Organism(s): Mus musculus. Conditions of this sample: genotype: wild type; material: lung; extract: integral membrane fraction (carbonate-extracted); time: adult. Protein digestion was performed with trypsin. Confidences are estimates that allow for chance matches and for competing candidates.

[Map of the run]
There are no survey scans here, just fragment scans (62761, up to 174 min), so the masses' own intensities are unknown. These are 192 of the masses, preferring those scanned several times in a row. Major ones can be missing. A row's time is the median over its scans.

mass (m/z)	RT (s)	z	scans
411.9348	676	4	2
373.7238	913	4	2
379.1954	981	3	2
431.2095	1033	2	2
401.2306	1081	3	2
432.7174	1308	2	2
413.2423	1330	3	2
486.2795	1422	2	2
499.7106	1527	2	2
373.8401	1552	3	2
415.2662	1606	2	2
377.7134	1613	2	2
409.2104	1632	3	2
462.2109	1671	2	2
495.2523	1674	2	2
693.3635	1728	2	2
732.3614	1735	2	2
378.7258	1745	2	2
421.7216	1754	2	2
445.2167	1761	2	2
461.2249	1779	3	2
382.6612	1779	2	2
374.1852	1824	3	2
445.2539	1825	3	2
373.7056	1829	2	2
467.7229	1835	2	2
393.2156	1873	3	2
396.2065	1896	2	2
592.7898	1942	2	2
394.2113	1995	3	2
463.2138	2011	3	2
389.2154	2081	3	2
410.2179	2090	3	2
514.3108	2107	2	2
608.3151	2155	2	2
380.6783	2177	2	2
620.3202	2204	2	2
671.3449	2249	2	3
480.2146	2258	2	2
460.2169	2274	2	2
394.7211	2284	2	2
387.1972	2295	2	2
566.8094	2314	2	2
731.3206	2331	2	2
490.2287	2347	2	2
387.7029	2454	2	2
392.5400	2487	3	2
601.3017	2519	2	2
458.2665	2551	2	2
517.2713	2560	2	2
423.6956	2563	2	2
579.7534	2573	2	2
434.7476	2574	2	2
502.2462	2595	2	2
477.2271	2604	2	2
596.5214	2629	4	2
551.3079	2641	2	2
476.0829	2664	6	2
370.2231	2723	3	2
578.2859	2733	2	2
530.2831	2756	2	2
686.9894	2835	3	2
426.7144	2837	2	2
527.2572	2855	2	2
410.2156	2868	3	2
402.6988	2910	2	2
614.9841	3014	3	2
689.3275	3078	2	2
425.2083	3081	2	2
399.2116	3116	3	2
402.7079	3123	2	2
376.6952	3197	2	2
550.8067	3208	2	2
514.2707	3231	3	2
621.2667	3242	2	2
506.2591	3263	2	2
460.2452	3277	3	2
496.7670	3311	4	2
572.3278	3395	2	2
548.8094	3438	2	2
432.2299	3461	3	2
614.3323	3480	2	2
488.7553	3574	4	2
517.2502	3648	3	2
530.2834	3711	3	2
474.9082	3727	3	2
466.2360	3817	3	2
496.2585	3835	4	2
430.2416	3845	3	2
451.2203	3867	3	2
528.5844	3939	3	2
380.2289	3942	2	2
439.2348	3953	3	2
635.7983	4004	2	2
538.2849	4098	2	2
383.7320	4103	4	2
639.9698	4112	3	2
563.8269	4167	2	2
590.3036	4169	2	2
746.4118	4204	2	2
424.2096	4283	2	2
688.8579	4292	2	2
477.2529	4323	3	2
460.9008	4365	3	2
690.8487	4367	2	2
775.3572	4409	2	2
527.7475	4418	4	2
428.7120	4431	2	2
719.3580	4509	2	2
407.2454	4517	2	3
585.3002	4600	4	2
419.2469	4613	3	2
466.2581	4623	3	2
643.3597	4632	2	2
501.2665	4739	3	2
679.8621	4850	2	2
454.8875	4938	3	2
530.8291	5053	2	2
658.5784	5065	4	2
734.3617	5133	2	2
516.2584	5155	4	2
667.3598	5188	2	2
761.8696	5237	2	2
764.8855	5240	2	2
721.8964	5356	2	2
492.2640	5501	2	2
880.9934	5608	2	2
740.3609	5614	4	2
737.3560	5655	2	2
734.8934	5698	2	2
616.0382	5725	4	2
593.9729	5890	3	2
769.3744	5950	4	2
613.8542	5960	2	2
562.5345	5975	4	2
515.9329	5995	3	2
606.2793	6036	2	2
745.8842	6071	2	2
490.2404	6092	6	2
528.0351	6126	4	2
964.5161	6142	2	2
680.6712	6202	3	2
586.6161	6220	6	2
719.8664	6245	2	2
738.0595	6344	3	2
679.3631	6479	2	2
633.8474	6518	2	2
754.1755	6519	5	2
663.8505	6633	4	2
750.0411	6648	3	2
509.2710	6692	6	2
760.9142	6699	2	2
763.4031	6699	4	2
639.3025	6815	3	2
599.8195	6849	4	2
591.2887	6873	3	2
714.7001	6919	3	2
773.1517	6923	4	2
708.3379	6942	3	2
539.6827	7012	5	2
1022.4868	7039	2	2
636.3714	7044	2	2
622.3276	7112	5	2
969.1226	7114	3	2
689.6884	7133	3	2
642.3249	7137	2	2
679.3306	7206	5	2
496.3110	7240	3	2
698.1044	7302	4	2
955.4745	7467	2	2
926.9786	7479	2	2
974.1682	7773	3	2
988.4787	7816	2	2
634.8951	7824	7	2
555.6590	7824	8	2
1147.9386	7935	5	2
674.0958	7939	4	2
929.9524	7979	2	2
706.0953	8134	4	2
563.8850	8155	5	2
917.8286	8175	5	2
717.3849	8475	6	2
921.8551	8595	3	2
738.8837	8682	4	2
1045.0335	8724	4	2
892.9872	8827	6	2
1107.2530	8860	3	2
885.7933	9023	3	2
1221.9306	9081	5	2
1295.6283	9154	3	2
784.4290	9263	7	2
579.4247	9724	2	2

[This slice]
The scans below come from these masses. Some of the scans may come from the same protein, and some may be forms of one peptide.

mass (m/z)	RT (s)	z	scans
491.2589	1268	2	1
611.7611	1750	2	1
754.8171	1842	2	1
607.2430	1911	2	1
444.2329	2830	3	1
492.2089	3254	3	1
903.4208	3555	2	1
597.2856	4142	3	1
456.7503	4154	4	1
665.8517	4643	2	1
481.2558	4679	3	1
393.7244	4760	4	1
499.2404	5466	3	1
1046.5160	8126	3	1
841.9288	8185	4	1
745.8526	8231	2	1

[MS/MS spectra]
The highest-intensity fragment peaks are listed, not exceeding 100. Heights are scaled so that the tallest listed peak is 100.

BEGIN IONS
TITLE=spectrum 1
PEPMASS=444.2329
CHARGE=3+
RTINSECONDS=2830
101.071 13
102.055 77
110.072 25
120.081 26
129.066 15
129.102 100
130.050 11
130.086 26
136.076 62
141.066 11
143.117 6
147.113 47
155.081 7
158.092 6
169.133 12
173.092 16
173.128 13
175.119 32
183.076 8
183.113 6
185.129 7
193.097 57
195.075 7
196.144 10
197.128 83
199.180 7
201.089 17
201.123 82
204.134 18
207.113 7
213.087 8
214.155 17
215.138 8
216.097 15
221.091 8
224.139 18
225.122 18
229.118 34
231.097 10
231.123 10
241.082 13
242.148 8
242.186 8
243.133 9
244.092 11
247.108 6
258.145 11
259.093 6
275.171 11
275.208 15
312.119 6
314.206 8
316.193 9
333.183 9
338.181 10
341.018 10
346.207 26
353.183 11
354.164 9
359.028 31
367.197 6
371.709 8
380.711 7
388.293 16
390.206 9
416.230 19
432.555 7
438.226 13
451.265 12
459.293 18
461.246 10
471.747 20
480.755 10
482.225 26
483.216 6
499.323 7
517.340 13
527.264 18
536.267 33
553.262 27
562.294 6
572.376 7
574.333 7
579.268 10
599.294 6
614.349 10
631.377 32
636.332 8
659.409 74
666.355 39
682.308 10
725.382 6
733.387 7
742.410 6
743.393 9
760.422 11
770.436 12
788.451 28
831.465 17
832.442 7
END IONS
Peak annotations:
147.113  y1 +K
275.208  y2 +K
388.293  y3 +L
517.340  y4 +E
631.377  y5 +N
316.193  y5(2+)
760.422  y6 +E
380.711  y6(2+)
831.465  y7 +A
416.230  y7(2+)
480.755  y8(2+) +E
242.148  b2 +QL
129.102  y1-18
130.086  y1-17
499.323  y4-18
614.349  y5-17
742.410  y6-18
743.393  y6-17
371.709  y6-18(2+)
471.747  y8-18(2+)
536.267  y9-18(2+)
224.139  b2-18
225.122  b2-17
353.183  b3-18
354.164  b3-17
482.225  b4-18
483.216  b4-17
553.262  b5-18
682.308  b6-18
101.071  a1
214.155  a2
438.226  p-18(3+)
102.055  imm E
Peptide call: QLEEAENELKK
Confidence in the match: high, 99%

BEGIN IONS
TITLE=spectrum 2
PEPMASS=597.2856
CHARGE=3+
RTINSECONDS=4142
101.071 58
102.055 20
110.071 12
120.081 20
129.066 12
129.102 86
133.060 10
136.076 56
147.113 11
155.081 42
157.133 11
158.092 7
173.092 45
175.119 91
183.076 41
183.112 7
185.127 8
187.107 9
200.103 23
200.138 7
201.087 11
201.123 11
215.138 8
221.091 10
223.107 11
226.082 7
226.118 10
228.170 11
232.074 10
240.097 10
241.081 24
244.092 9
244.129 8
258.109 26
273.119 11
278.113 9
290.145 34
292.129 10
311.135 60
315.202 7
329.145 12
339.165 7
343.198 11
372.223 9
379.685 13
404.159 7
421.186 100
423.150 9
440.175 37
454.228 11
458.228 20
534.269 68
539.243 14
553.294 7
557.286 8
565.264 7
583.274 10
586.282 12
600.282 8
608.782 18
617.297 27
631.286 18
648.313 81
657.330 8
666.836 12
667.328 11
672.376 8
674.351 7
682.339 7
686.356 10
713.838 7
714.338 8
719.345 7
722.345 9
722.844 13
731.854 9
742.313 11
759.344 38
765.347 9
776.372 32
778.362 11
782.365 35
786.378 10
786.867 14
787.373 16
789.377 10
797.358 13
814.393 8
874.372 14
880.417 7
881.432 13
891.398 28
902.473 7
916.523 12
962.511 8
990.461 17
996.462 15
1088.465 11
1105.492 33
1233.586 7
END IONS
Peak annotations:
175.119  y1 +R
290.145  y2 +D
421.186  y3 +M
534.269  y4 +L
648.313  y5 +N
776.372  y6 +Q
891.398  y7 +D
990.461  y8 +V
1105.492  y9 +D
1233.586  y10 +K
617.297  y10(2+)
666.836  y11(2+) +V
201.087  b2 +EA
329.145  b3 +Q
158.092  y1-17
273.119  y2-17
404.159  y3-17
631.286  y5-17
759.344  y6-17
379.685  y6-18(2+)
874.372  y7-17
1088.465  y9-17
608.782  y10-17(2+)
722.345  y12-18(2+)
722.844  y12-17(2+)
786.378  y13-18(2+)
786.867  y13-17(2+)
183.076  b2-18
311.135  b3-18
440.175  b4-18
539.243  b5-18
782.365  b7-18
881.432  b8-18
996.462  b9-18
102.055  a1
173.092  a2
200.103  AQ internal
228.170  VK internal
240.097  QE-18 internal
244.092  DQ internal
244.129  KD internal
258.109  QE internal
343.198  VKD internal
101.071  imm Q
787.373  y13-17(2+) isotope
Peptide call: EAQEVKDVDQNLMDR
Confidence in the match: high, 99%

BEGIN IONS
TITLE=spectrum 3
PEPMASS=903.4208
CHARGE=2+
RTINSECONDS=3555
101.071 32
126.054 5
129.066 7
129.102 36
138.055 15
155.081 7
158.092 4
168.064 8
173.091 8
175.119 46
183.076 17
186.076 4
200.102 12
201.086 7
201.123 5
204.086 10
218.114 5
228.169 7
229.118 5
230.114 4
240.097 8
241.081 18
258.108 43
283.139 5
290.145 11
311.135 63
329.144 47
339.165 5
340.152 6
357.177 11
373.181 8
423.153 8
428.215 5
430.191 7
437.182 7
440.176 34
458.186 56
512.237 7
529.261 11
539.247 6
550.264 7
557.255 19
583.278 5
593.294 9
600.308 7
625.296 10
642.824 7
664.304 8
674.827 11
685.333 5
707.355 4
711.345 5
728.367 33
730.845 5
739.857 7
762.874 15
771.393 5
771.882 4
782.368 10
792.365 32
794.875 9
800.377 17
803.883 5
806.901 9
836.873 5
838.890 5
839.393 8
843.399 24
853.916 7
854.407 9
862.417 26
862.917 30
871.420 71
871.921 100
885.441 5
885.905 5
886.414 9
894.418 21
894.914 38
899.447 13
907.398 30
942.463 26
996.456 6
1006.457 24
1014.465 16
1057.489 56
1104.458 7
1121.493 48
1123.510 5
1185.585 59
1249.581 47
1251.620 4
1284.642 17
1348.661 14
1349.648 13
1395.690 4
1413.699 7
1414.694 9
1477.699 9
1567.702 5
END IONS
Relative to scan 2, the neutral mass is about 15.99 Da heavier. Recurring here: that scan's b2, b3, y1 and y2. Shifted by that mass: that scan's y3 to 437.182, y4 to 550.264, y5 to 664.304, y6 to 792.365, y7 to 907.398.
Peak annotations:
175.119  y1 +R
290.145  y2 +D
437.182  y3 +M[Oxidation]
550.264  y4 +L
664.304  y5 +N
792.365  y6 +Q
907.398  y7 +D
1006.457  y8 +V
1121.493  y9 +D
1249.581  y10 +K
625.296  y10(2+)
1348.661  y11 +V
674.827  y11(2+)
1477.699  y12 +E
838.890  y14(2+) +AQ
201.086  b2 +EA
329.144  b3 +Q
458.186  b4 +E
557.255  b5 +V
800.377  b7 +KD
899.447  b8 +V
1014.465  b9 +D
685.333  b12(2+) +QNL
158.092  y1-17
373.181  y3-64
600.308  y5-64
728.367  y6-64
843.399  y7-64
942.463  y8-64
1057.489  y9-64
1104.458  y9-17
1185.585  y10-64
593.294  y10-64(2+)
1413.699  y12-64
730.845  y12-17(2+)
794.875  y13-17(2+)
806.901  y14-64(2+)
183.076  b2-18
311.135  b3-18
440.176  b4-18
539.247  b5-18
782.368  b7-18
996.456  b9-18
173.091  a2
430.191  a4
529.261  a5
871.420  p-64(2+)
894.418  p-18(2+)
894.914  p-17(2+)
200.102  AQ internal
201.123  EV-28 internal
228.169  VK internal
229.118  EV internal
230.114  QE-28 internal
240.097  QE-18 internal
258.108  QE internal
339.165  QEV-18 internal
357.177  QEV internal
428.215  AQEV internal
101.071  imm Q
839.393  y14(2+) isotope
871.921  p-64(2+) isotope
1414.694  y12-64 isotope
Peptide call: EAQEVKDVDQNLM[Oxidation]DR
Confidence in the match: high, 99%

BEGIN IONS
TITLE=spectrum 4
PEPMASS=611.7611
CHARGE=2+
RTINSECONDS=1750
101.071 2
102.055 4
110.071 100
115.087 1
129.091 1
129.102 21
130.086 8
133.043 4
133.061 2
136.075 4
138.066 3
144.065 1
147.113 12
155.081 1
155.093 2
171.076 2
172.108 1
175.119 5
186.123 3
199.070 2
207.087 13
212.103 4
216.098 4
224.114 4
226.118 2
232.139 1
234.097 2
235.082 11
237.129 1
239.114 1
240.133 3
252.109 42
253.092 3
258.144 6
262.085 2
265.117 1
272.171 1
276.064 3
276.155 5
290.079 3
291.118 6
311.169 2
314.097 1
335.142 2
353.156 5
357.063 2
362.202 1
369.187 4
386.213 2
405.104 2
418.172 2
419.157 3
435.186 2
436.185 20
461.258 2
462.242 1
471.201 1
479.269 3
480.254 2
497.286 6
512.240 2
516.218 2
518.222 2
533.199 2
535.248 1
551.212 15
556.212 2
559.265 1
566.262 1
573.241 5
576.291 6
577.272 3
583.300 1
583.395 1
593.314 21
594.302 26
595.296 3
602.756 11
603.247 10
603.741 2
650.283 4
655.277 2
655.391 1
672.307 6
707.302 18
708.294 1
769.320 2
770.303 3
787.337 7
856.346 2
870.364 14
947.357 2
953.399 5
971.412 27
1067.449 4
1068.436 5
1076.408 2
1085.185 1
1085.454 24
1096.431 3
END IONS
Peak annotations:
147.113  y1 +K
276.155  y2 +E
436.185  y3 +C[Carbamidomethyl]
551.212  y4 +D
650.283  y5 +V
707.302  y6 +G
870.364  y7 +Y
971.412  y8 +T
1085.454  y9 +N
252.109  b2 +HN
353.156  b3 +T
516.218  b4 +Y
573.241  b5 +G
672.307  b6 +V
787.337  b7 +D
947.357  b8 +C[Carbamidomethyl]
1076.408  b9 +E
129.102  y1-18
130.086  y1-17
258.144  y2-18
418.172  y3-18
419.157  y3-17
533.199  y4-18
953.399  y8-18
1067.449  y9-18
1068.436  y9-17
234.097  b2-18
235.082  b2-17
335.142  b3-18
556.212  b5-17
655.277  b6-17
769.320  b7-18
770.303  b7-17
224.114  a2
602.756  p-18(2+)
603.247  p-17(2+)
216.098  NT internal
262.085  C[Carbamidomethyl]E-28 internal
265.117  TY internal
276.064  DC[Carbamidomethyl] internal
290.079  C[Carbamidomethyl]E internal
405.104  DC[Carbamidomethyl]E internal
435.186  YGVD internal
102.055  imm E
110.071  imm H
133.043  imm C(cam)
136.075  imm Y
Peptide call: HNTYGVDC[Carbamidomethyl]EK
Confidence in the match: high, 99%

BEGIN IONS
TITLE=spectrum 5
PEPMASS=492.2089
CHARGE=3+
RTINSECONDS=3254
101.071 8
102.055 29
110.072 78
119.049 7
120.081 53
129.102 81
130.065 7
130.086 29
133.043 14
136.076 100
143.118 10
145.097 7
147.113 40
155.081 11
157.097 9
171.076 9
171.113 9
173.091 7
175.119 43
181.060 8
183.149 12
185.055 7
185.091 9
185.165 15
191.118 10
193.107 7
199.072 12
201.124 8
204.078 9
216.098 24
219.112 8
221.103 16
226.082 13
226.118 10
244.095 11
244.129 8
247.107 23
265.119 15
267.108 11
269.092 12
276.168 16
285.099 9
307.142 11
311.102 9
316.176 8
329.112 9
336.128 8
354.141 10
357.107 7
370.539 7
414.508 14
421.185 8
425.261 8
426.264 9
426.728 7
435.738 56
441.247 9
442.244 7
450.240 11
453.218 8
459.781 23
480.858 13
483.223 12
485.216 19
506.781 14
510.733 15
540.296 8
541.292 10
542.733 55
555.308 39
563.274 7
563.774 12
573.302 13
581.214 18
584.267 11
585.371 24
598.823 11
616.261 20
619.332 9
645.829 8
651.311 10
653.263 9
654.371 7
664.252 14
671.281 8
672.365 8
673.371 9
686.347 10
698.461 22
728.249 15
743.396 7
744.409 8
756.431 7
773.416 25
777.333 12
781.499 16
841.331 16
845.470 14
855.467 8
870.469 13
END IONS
Peak annotations:
147.113  y1 +K
307.142  y2 +C[Carbamidomethyl]
421.185  y3 +N
581.214  y4 +C[Carbamidomethyl]
728.249  y5 +M[Oxidation]
841.331  y6 +L
485.216  y7(2+) +K
542.733  y8(2+) +D
616.261  y9(2+) +F
244.095  b2 +NE
129.102  y1-18
130.086  y1-17
664.252  y5-64
777.333  y6-64
453.218  y7-64(2+)
510.733  y8-64(2+)
584.267  y9-64(2+)
226.082  b2-18
216.098  a2
102.055  imm E
120.081  imm F
133.043  imm C(cam)
Peptide call: NEFDKLM[Oxidation]C[Carbamidomethyl]NC[Carbamidomethyl]K
Confidence in the match: high, 99%

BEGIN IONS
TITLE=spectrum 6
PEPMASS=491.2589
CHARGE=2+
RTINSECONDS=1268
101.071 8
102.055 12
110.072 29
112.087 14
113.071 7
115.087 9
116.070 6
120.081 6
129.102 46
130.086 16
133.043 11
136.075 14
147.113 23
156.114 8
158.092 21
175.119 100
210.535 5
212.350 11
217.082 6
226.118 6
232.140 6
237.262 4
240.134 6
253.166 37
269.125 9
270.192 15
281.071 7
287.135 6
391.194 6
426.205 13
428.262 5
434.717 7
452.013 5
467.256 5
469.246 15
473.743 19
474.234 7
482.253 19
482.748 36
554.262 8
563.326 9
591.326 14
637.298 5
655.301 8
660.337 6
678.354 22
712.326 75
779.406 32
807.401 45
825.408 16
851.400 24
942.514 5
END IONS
Peak annotations:
175.119  y1 +R
391.194  y3 +SE
554.262  y4 +Y
655.301  y5 +T
712.326  y6 +G
434.717  y7(2+) +R
270.192  b2 +IR
428.262  b4 +GT
591.326  b5 +Y
678.354  b6 +S
807.401  b7 +E
158.092  y1-17
287.135  y2-17
637.298  y5-18
851.400  y7-17
426.205  y7-17(2+)
253.166  b2-17
563.326  a5
779.406  a7
482.253  p-18(2+)
482.748  p-17(2+)
217.082  SE internal
102.055  imm E
112.087  imm R-17
136.075  imm Y
Peptide call: IRGTYSER
Confidence in the match: high, 99%

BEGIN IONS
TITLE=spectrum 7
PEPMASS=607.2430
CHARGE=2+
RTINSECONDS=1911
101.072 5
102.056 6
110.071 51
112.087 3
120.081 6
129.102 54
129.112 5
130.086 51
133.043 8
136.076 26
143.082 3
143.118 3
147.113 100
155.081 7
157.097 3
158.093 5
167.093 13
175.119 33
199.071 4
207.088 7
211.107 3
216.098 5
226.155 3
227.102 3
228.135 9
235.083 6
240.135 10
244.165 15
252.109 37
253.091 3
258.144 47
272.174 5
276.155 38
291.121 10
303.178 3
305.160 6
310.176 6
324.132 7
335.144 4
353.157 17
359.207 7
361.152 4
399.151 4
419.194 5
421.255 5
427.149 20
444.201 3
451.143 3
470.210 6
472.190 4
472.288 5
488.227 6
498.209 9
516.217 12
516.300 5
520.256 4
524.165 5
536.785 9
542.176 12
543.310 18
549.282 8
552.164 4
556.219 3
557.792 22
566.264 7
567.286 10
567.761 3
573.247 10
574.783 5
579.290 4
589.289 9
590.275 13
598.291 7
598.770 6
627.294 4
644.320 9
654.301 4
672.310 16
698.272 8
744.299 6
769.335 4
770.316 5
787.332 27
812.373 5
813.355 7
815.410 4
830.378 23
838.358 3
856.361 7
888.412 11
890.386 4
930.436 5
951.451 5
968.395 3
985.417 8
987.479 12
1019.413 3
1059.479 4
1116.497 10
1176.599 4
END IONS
Compared with scan 4, the neutral mass is about 9.04 Da lighter. Shared peaks include scan 4's b2, b3, b4, b6, b7, y1 and y2. Moved by the same mass: scan 4's y3 to 427.149, y4 to 542.176, y6 to 698.272.
Peak annotations:
147.113  y1 +K
276.155  y2 +E
427.149  y3 +C[Trioxidation]
542.176  y4 +D
698.272  y6 +GV
252.109  b2 +HN
353.157  b3 +T
516.217  b4 +Y
672.310  b6 +GV
787.332  b7 +D
129.102  y1-18
130.086  y1-17
258.144  y2-18
524.165  y4-18
235.083  b2-17
335.144  b3-18
498.209  b4-18
556.219  b5-17
654.301  b6-18
770.316  b7-17
488.227  a4
157.097  GV internal
216.098  NT internal
102.056  imm E
110.071  imm H
136.076  imm Y
Peptide call: HNTYGVDC[Trioxidation]EK
Confidence in the match: fairly high, 90%

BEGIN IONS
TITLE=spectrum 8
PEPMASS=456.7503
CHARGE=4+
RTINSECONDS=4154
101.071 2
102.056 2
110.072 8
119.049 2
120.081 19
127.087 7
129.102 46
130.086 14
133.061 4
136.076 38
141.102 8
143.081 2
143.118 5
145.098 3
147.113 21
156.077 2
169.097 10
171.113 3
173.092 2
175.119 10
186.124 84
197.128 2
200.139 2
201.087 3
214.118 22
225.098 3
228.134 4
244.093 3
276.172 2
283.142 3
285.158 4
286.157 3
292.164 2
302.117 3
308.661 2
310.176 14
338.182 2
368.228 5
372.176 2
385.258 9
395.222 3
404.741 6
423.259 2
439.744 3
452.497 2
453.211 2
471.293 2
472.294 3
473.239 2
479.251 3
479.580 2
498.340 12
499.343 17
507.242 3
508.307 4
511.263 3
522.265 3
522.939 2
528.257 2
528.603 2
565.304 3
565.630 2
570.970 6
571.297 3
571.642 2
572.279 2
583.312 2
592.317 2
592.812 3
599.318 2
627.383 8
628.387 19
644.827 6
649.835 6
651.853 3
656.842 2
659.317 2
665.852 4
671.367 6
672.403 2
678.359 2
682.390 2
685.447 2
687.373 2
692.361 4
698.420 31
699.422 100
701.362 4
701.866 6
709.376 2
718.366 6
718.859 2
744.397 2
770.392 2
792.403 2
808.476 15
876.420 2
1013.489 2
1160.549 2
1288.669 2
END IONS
Peak annotations:
147.113  y1 +K
310.176  y2 +Y
423.259  y3 +I
599.318  y10(2+)
649.835  y11(2+) +T
718.366  y12(2+) +H
479.251  y12(3+)
570.970  y14(3+) +KF
592.317  b10(2+)
665.852  b11(2+) +F
701.362  b12(2+) +A
129.102  y1-18
130.086  y1-17
292.164  y2-18
709.376  y12-18(2+)
186.124  b3-18(2+)
508.307  b4-18
583.312  b10-18(2+)
656.842  b11-18(2+)
692.361  b12-18(2+)
452.497  p-17(4+)
102.056  imm E
110.072  imm H
120.081  imm F
136.076  imm Y
701.866  b12(2+) isotope
Peptide call: LKFHTSRPESFAIYK
Confidence in the match: fairly high, 95%
Looks chimeric with: NVAELPLR [z=2] - y1 175.119, b2 214.118, b3 285.158, y3 385.258, y4 498.340, y5 627.383, y6 698.420

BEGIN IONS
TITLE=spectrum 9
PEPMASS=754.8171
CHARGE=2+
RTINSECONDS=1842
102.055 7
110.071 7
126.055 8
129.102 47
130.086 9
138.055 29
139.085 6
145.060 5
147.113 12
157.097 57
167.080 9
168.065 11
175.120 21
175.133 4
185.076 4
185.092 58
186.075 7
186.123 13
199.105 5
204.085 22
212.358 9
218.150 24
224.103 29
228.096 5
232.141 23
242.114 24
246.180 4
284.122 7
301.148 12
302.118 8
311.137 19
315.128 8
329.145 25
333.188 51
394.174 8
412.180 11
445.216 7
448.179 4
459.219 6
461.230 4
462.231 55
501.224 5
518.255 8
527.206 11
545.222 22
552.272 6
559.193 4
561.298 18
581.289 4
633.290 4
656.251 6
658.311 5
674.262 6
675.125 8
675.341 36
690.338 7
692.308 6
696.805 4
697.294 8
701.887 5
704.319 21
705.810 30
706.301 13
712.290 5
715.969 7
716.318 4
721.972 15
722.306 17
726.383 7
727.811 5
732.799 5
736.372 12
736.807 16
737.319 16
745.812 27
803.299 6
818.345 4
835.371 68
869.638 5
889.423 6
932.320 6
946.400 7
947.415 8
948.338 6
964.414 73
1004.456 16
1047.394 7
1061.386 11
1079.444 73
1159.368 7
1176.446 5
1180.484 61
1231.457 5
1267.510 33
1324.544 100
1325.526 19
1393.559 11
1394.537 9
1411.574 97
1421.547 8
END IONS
Peak annotations:
175.120  y1 +R
232.141  y2 +G
333.188  y3 +T
462.231  y4 +E
561.298  y5 +V
675.341  y6 +N
835.371  y7 +C[Carbamidomethyl]
964.414  y8 +E
1079.444  y9 +D
1180.484  y10 +T
1267.510  y11 +S
1324.544  y12 +G
1411.574  y13 +S
185.092  b2 +PS
242.114  b3 +G
329.145  b4 +S
545.222  b6 +TD
674.262  b7 +E
948.338  b9 +C[Carbamidomethyl]N
1047.394  b10 +V
1176.446  b11 +E
658.311  y6-17
818.345  y7-17
946.400  y8-18
1393.559  y13-18
1394.537  y13-17
167.080  b2-18
224.103  b3-18
311.137  b4-18
412.180  b5-18
527.206  b6-18
656.251  b7-18
157.097  a2
301.148  a4
745.812  p-18(2+)
145.060  SG internal
102.055  imm E
Peptide call: PSGSTDEC[Carbamidomethyl]NVETGR
Confidence in the match: high, 99%

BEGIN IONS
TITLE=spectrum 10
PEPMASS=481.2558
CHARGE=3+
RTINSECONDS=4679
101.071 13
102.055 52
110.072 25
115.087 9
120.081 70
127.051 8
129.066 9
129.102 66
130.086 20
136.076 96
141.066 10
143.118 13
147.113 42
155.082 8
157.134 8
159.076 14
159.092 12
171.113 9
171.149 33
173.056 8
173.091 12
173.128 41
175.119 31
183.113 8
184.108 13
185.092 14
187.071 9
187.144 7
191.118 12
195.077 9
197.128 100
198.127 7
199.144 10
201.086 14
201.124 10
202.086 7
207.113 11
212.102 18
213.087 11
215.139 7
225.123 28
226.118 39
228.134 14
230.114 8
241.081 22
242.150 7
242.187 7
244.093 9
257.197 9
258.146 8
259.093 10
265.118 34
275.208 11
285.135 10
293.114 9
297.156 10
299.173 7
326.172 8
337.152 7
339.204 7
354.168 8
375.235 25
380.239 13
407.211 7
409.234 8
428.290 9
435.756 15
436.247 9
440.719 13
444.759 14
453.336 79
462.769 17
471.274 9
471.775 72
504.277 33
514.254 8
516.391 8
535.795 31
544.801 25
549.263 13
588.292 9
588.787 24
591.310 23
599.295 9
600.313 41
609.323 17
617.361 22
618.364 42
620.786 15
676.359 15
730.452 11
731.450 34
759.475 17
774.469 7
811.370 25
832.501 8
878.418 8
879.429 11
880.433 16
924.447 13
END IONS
Peak annotations:
147.113  y1 +K
275.208  y2 +K
516.391  y4 +LK
759.475  y6 +NE
380.239  y6(2+)
444.759  y7(2+) +E
544.801  y9(2+) +EA
609.323  y10(2+) +E
225.123  b2 +[Gln->pyro-Glu]-QL
354.168  b3 +E
129.102  y1-18
130.086  y1-17
257.197  y2-18
435.756  y7-18(2+)
436.247  y7-17(2+)
471.274  y8-18(2+)
471.775  y8-17(2+)
535.795  y9-18(2+)
600.313  y10-18(2+)
207.113  b2-18
197.128  a2
326.172  a3
101.071  imm Q
102.055  imm E
Peptide call: [Gln->pyro-Glu]-QLEEAENELKKK
Confidence in the match: high, 99%
Looks chimeric with: QTILESIR [z=2] - y1 175.119, b2 230.114, y3 375.235, y4 504.277, y5 617.361, y6 730.452

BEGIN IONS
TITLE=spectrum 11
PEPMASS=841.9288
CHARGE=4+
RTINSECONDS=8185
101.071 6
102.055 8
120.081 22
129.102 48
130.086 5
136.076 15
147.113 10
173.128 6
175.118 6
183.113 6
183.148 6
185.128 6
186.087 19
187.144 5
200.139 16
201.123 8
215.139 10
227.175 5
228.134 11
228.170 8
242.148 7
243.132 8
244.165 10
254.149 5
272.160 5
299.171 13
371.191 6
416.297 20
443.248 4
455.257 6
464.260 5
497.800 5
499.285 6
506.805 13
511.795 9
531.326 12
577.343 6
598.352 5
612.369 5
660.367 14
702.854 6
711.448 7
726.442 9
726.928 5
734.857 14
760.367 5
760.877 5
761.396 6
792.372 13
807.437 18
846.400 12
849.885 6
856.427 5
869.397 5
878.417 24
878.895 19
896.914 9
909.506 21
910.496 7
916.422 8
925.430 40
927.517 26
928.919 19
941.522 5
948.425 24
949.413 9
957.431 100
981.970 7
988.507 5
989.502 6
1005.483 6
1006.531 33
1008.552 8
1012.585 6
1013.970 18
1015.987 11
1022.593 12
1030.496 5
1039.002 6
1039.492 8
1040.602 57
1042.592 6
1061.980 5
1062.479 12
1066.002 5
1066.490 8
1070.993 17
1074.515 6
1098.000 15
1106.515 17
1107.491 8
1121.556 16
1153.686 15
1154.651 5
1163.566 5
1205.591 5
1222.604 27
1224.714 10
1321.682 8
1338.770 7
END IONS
Peak annotations:
147.113  y1 +K
416.297  y3 +RL
531.326  y4 +D
660.367  y5 +E
807.437  y6 +F
1006.531  y8 +QA
1121.556  y9 +D
1222.604  y10 +T
1321.682  y11 +V
734.857  y12(2+) +M[Oxidation]
792.372  y13(2+) +D
849.885  y14(2+) +D
928.919  y16(2+) +TG
957.431  y17(2+) +G
1013.970  y18(2+) +L
1070.993  y19(2+) +N
1106.515  y20(2+) +A
228.170  b2 +VK
598.352  b5 +LQE
711.448  b6 +L
927.517  b8 +ES
464.260  b8(2+)
1040.602  b9 +L
1153.686  b10 +I
577.343  b10(2+)
1224.714  b11 +A
1338.770  b12 +N
129.102  y1-18
130.086  y1-17
200.139  y3-17(2+)
989.502  y8-17
1205.591  y10-17
702.854  y12-64(2+)
760.367  y13-64(2+)
869.397  y15-18(2+)
896.914  y16-64(2+)
925.430  y17-64(2+)
948.425  y17-18(2+)
981.970  y18-64(2+)
1039.002  y19-64(2+)
1061.980  y19-18(2+)
1062.479  y19-17(2+)
1074.515  y20-64(2+)
1098.000  y20-17(2+)
909.506  b8-18
910.496  b8-17
455.257  b8-18(2+)
1022.593  b9-18
511.795  b9-18(2+)
173.128  SL-28 internal
183.113  SL-18 internal
185.128  IA internal
186.087  AN internal
201.123  SL internal
215.139  EL-28 internal
227.175  LI internal
228.134  NL internal
242.148  LQ internal
243.132  EL internal
254.149  LGT-18 internal
272.160  LGT internal
299.171  IAN internal
371.191  LQE internal
443.248  LESL internal
499.285  KLQE internal
101.071  imm Q
102.055  imm E
120.081  imm F
Peptide call: VKLQELESLIANLGTGDDM[Oxidation]VTDQAFEDRLK
Confidence in the match: high, 99%

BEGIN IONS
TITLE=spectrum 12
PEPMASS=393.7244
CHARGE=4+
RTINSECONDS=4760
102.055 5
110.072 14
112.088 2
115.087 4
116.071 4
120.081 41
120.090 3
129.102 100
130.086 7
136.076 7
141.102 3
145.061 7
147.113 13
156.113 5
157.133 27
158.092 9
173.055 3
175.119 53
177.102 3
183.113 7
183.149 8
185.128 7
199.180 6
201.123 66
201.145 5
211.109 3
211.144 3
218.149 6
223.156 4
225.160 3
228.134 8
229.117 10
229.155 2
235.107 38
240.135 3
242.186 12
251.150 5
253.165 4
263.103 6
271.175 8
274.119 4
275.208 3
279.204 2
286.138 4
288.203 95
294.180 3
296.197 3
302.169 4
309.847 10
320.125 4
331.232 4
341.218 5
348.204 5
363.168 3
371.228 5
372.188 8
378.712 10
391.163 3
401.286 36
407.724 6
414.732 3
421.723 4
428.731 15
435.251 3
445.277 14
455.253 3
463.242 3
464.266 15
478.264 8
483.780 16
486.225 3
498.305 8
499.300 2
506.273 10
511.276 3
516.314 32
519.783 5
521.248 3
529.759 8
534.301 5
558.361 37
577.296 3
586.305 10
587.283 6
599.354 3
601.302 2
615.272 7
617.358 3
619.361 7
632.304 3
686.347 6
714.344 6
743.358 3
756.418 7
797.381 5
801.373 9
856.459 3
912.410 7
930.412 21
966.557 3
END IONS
Peak annotations:
175.119  y1 +R
288.203  y2 +L
401.286  y3 +L
201.145  y3(2+)
516.314  y4 +D
617.358  y5 +T
242.186  b2 +LK
371.228  b3 +E
856.459  b7
428.731  b7(2+)
478.264  b8(2+) +V
586.305  b10(2+) +TD
158.092  y1-17
271.175  y2-17
498.305  y4-18
599.354  y5-18
414.732  y7-17(2+)
225.160  b2-17
519.783  b9-18(2+)
577.296  b10-18(2+)
102.055  imm E
112.088  imm R-17
Peptide call: LKEAEREVTDLLR
Confidence in the match: high, 99%

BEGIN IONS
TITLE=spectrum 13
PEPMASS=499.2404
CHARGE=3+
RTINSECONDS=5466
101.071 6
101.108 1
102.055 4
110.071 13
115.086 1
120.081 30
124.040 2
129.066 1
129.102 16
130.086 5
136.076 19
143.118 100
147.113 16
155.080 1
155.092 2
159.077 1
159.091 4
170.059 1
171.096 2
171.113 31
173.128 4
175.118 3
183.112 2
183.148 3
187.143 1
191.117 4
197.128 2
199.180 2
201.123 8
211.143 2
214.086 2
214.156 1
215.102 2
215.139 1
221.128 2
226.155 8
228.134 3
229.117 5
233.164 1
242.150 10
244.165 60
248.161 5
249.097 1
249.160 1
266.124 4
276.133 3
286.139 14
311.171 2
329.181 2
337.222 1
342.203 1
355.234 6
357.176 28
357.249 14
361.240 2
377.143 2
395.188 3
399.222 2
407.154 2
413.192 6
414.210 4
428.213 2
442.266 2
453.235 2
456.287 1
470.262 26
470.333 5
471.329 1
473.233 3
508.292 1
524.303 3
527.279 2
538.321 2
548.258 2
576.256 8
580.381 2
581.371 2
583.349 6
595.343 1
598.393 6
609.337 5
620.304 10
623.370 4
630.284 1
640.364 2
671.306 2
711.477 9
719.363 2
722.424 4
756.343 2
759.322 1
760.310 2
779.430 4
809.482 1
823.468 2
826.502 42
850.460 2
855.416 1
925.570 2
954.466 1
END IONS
Peak annotations:
147.113  y1 +K
244.165  y2 +P
473.233  y4 +ND
620.304  y5 +F
228.134  b2 +LN
329.181  b3 +T
129.102  y1-18
130.086  y1-17
226.155  y2-18
171.096  y3-18(2+)
311.171  b3-18
630.284  b6-18
759.322  b7-18
760.310  b7-17
377.143  FND internal
101.108  imm K
102.055  imm E
120.081  imm F
Peptide call: LNTFGDEVFNDPK
Confidence in the match: high, 99%
Looks chimeric with: AVDLQILPK [z=2] - b2 171.113, b3 286.139, y3 357.249, b4 399.222, y4 470.333, b5 527.279, y5 598.393, b6 640.364, y6 711.477, y7 826.502, y8 925.570

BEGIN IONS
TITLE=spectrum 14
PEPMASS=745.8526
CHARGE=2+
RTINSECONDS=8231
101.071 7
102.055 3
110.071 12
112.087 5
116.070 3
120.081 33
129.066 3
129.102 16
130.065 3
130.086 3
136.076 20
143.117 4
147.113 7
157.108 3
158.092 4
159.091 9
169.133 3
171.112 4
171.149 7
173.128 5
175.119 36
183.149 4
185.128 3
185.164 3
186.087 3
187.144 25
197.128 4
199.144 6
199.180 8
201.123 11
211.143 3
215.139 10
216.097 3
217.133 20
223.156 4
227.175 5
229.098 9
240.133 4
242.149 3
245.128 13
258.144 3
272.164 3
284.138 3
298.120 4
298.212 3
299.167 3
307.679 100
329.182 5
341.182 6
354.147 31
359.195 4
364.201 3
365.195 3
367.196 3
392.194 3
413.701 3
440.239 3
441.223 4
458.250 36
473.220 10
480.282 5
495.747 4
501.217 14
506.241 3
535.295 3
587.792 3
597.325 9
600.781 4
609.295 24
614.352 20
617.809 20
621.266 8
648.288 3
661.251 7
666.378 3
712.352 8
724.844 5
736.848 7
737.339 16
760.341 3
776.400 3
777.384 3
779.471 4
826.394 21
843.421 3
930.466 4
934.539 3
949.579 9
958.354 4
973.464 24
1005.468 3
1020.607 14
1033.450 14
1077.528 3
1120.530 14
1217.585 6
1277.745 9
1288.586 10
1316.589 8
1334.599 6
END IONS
Peak annotations: no ion series assigned
Peptide call: no peptide assigned

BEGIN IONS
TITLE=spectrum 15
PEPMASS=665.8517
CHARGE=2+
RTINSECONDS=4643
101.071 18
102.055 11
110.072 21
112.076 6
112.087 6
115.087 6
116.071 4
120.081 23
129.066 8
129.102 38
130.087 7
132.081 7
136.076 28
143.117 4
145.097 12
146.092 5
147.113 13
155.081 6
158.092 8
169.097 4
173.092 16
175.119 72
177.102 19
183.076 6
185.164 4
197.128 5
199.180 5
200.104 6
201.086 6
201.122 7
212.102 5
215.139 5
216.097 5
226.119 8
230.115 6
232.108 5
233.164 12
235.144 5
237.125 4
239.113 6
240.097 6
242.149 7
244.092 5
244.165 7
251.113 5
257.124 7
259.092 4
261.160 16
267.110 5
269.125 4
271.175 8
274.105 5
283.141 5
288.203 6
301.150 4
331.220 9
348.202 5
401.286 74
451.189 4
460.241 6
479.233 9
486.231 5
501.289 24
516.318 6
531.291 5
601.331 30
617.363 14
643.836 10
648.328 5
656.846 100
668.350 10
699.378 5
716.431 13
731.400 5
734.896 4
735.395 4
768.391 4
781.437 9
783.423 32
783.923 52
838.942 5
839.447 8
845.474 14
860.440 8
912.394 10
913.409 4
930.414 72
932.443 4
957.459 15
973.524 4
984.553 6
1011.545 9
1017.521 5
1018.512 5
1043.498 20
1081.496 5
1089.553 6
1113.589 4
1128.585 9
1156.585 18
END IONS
Against scan 12, this peptide measures about 241.18 Da lighter. The peaks in common include that scan's y1, y2, y3, y4 and y5.
Peak annotations:
175.119  y1 +R
288.203  y2 +L
401.286  y3 +L
516.318  y4 +D
617.363  y5 +T
716.431  y6 +V
845.474  y7 +E
501.289  y8(2+) +R
601.331  y10(2+) +AE
201.086  b2 +EA
486.231  b4 +ER
930.414  b8
1043.498  b9 +L
1156.585  b10 +L
158.092  y1-17
271.175  y2-17
984.553  y8-17
1113.589  y9-17
183.076  b2-18
102.055  a1
173.092  a2
1128.585  a10
656.846  p-18(2+)
201.122  VT internal
112.087  imm R-17
Peptide call: EAEREVTDLLR
Confidence in the match: high, 99%

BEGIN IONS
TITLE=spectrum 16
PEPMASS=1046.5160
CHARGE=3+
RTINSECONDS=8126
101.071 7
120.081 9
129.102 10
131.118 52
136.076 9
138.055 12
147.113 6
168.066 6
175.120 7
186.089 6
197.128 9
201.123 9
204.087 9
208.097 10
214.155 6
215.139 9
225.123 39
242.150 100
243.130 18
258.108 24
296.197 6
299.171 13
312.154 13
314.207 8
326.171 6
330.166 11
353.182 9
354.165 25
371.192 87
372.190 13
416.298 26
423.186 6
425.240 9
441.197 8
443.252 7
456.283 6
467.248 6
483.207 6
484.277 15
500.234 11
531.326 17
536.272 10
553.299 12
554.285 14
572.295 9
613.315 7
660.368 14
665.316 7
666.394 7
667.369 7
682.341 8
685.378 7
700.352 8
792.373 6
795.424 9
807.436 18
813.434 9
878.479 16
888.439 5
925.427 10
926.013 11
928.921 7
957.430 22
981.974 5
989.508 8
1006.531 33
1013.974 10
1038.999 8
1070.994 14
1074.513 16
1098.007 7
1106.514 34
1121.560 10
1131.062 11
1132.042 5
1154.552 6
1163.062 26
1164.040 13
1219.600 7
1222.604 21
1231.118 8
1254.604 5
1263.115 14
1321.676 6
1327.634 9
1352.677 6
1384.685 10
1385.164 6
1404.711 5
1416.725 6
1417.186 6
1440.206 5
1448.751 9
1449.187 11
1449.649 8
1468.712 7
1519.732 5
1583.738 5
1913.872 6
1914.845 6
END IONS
Compared with scan 11, this peptide measures about 227.16 Da lighter. The peaks in common include scan 11's y10, y11, y13(2+), y16(2+), y17(2+), y18(2+), y19(2+) and y20(2+). Moved by the same mass: scan 11's b5 to 371.192 (b3 here), b6 to 484.277 (b4 here), b8 to 700.352 (b6 here), b9 to 813.434 (b7 here).
Peak annotations:
147.113  y1 +K
416.298  y3 +RL
531.326  y4 +D
660.368  y5 +E
807.436  y6 +F
878.479  y7 +A
1006.531  y8 +Q
1121.560  y9 +D
1222.604  y10 +T
1321.676  y11 +V
1468.712  y12 +M[Oxidation]
1583.738  y13 +D
792.373  y13(2+)
928.921  y16(2+) +TGD
1913.872  y17 +G
957.430  y17(2+)
1013.974  y18(2+) +L
1070.994  y19(2+) +N
1106.514  y20(2+) +A
1163.062  y21(2+) +I
1219.600  y22(2+) +L
1263.115  y23(2+) +S
1327.634  y24(2+) +E
242.150  b2 +LQ
371.192  b3 +E
484.277  b4 +L
613.315  b5 +E
700.352  b6 +S
813.434  b7 +L
129.102  y1-18
989.508  y8-17
1404.711  y12-64
1519.732  y13-64
925.427  y17-64(2+)
981.974  y18-64(2+)
1038.999  y19-64(2+)
1074.513  y20-64(2+)
1098.007  y20-17(2+)
1131.062  y21-64(2+)
1154.552  y21-17(2+)
1231.118  y23-64(2+)
1254.604  y23-17(2+)
225.123  b2-17
353.182  b3-18
354.165  b3-17
467.248  b4-17
682.341  b6-18
795.424  b7-18
214.155  a2
456.283  a4
186.089  AN internal
201.123  SL internal
258.108  QE internal
296.197  SLI-18 internal
299.171  IAN internal
312.154  LES-18 internal
314.207  SLI internal
330.166  LES internal
443.252  LESL internal
500.234  QELE internal
101.071  imm Q
120.081  imm F
Peptide call: LQELESLIANLGTGDDM[Oxidation]VTDQAFEDRLK
Confidence in the match: high, 99%

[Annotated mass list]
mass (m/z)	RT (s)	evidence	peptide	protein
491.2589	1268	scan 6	IRGTYSER	Lamc1
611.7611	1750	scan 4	HNTYGVDC[Carbamidomethyl]EK	Lamc1
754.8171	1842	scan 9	PSGSTDEC[Carbamidomethyl]NVETGR	a variant or close relative of Lamc1
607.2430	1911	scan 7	HNTYGVDC[Trioxidation]EK	Lamc1
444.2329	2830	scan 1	QLEEAENELKK	a variant or close relative of Lamc1
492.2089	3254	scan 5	NEFDKLM[Oxidation]C[Carbamidomethyl]NC[Carbamidomethyl]K	Lamc1
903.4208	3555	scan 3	EAQEVKDVDQNLM[Oxidation]DR	Lamc1
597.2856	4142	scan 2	EAQEVKDVDQNLMDR	Lamc1
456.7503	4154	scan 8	LKFHTSRPESFAIYK	Lamc1 (or a close relative)
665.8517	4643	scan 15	EAEREVTDLLR	Lamc1
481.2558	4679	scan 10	[Gln->pyro-Glu]-QLEEAENELKKK	a variant or close relative of Lamc1
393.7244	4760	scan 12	LKEAEREVTDLLR	Lamc1
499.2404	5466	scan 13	LNTFGDEVFNDPK	a variant or close relative of Lamc1
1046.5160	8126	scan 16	LQELESLIANLGTGDDM[Oxidation]VTDQAFEDRLK	Lamc1
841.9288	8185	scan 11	VKLQELESLIANLGTGDDM[Oxidation]VTDQAFEDRLK	Lamc1
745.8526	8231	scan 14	unassigned	-

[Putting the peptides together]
- Scans 1, 2, 3, 4, 5, 6, 7, 8, 9, 10, 11, 12, 13, 15 and 16: 13 peptides of Laminin subunit gamma-1 (Lamc1, P02468) or of its close relatives.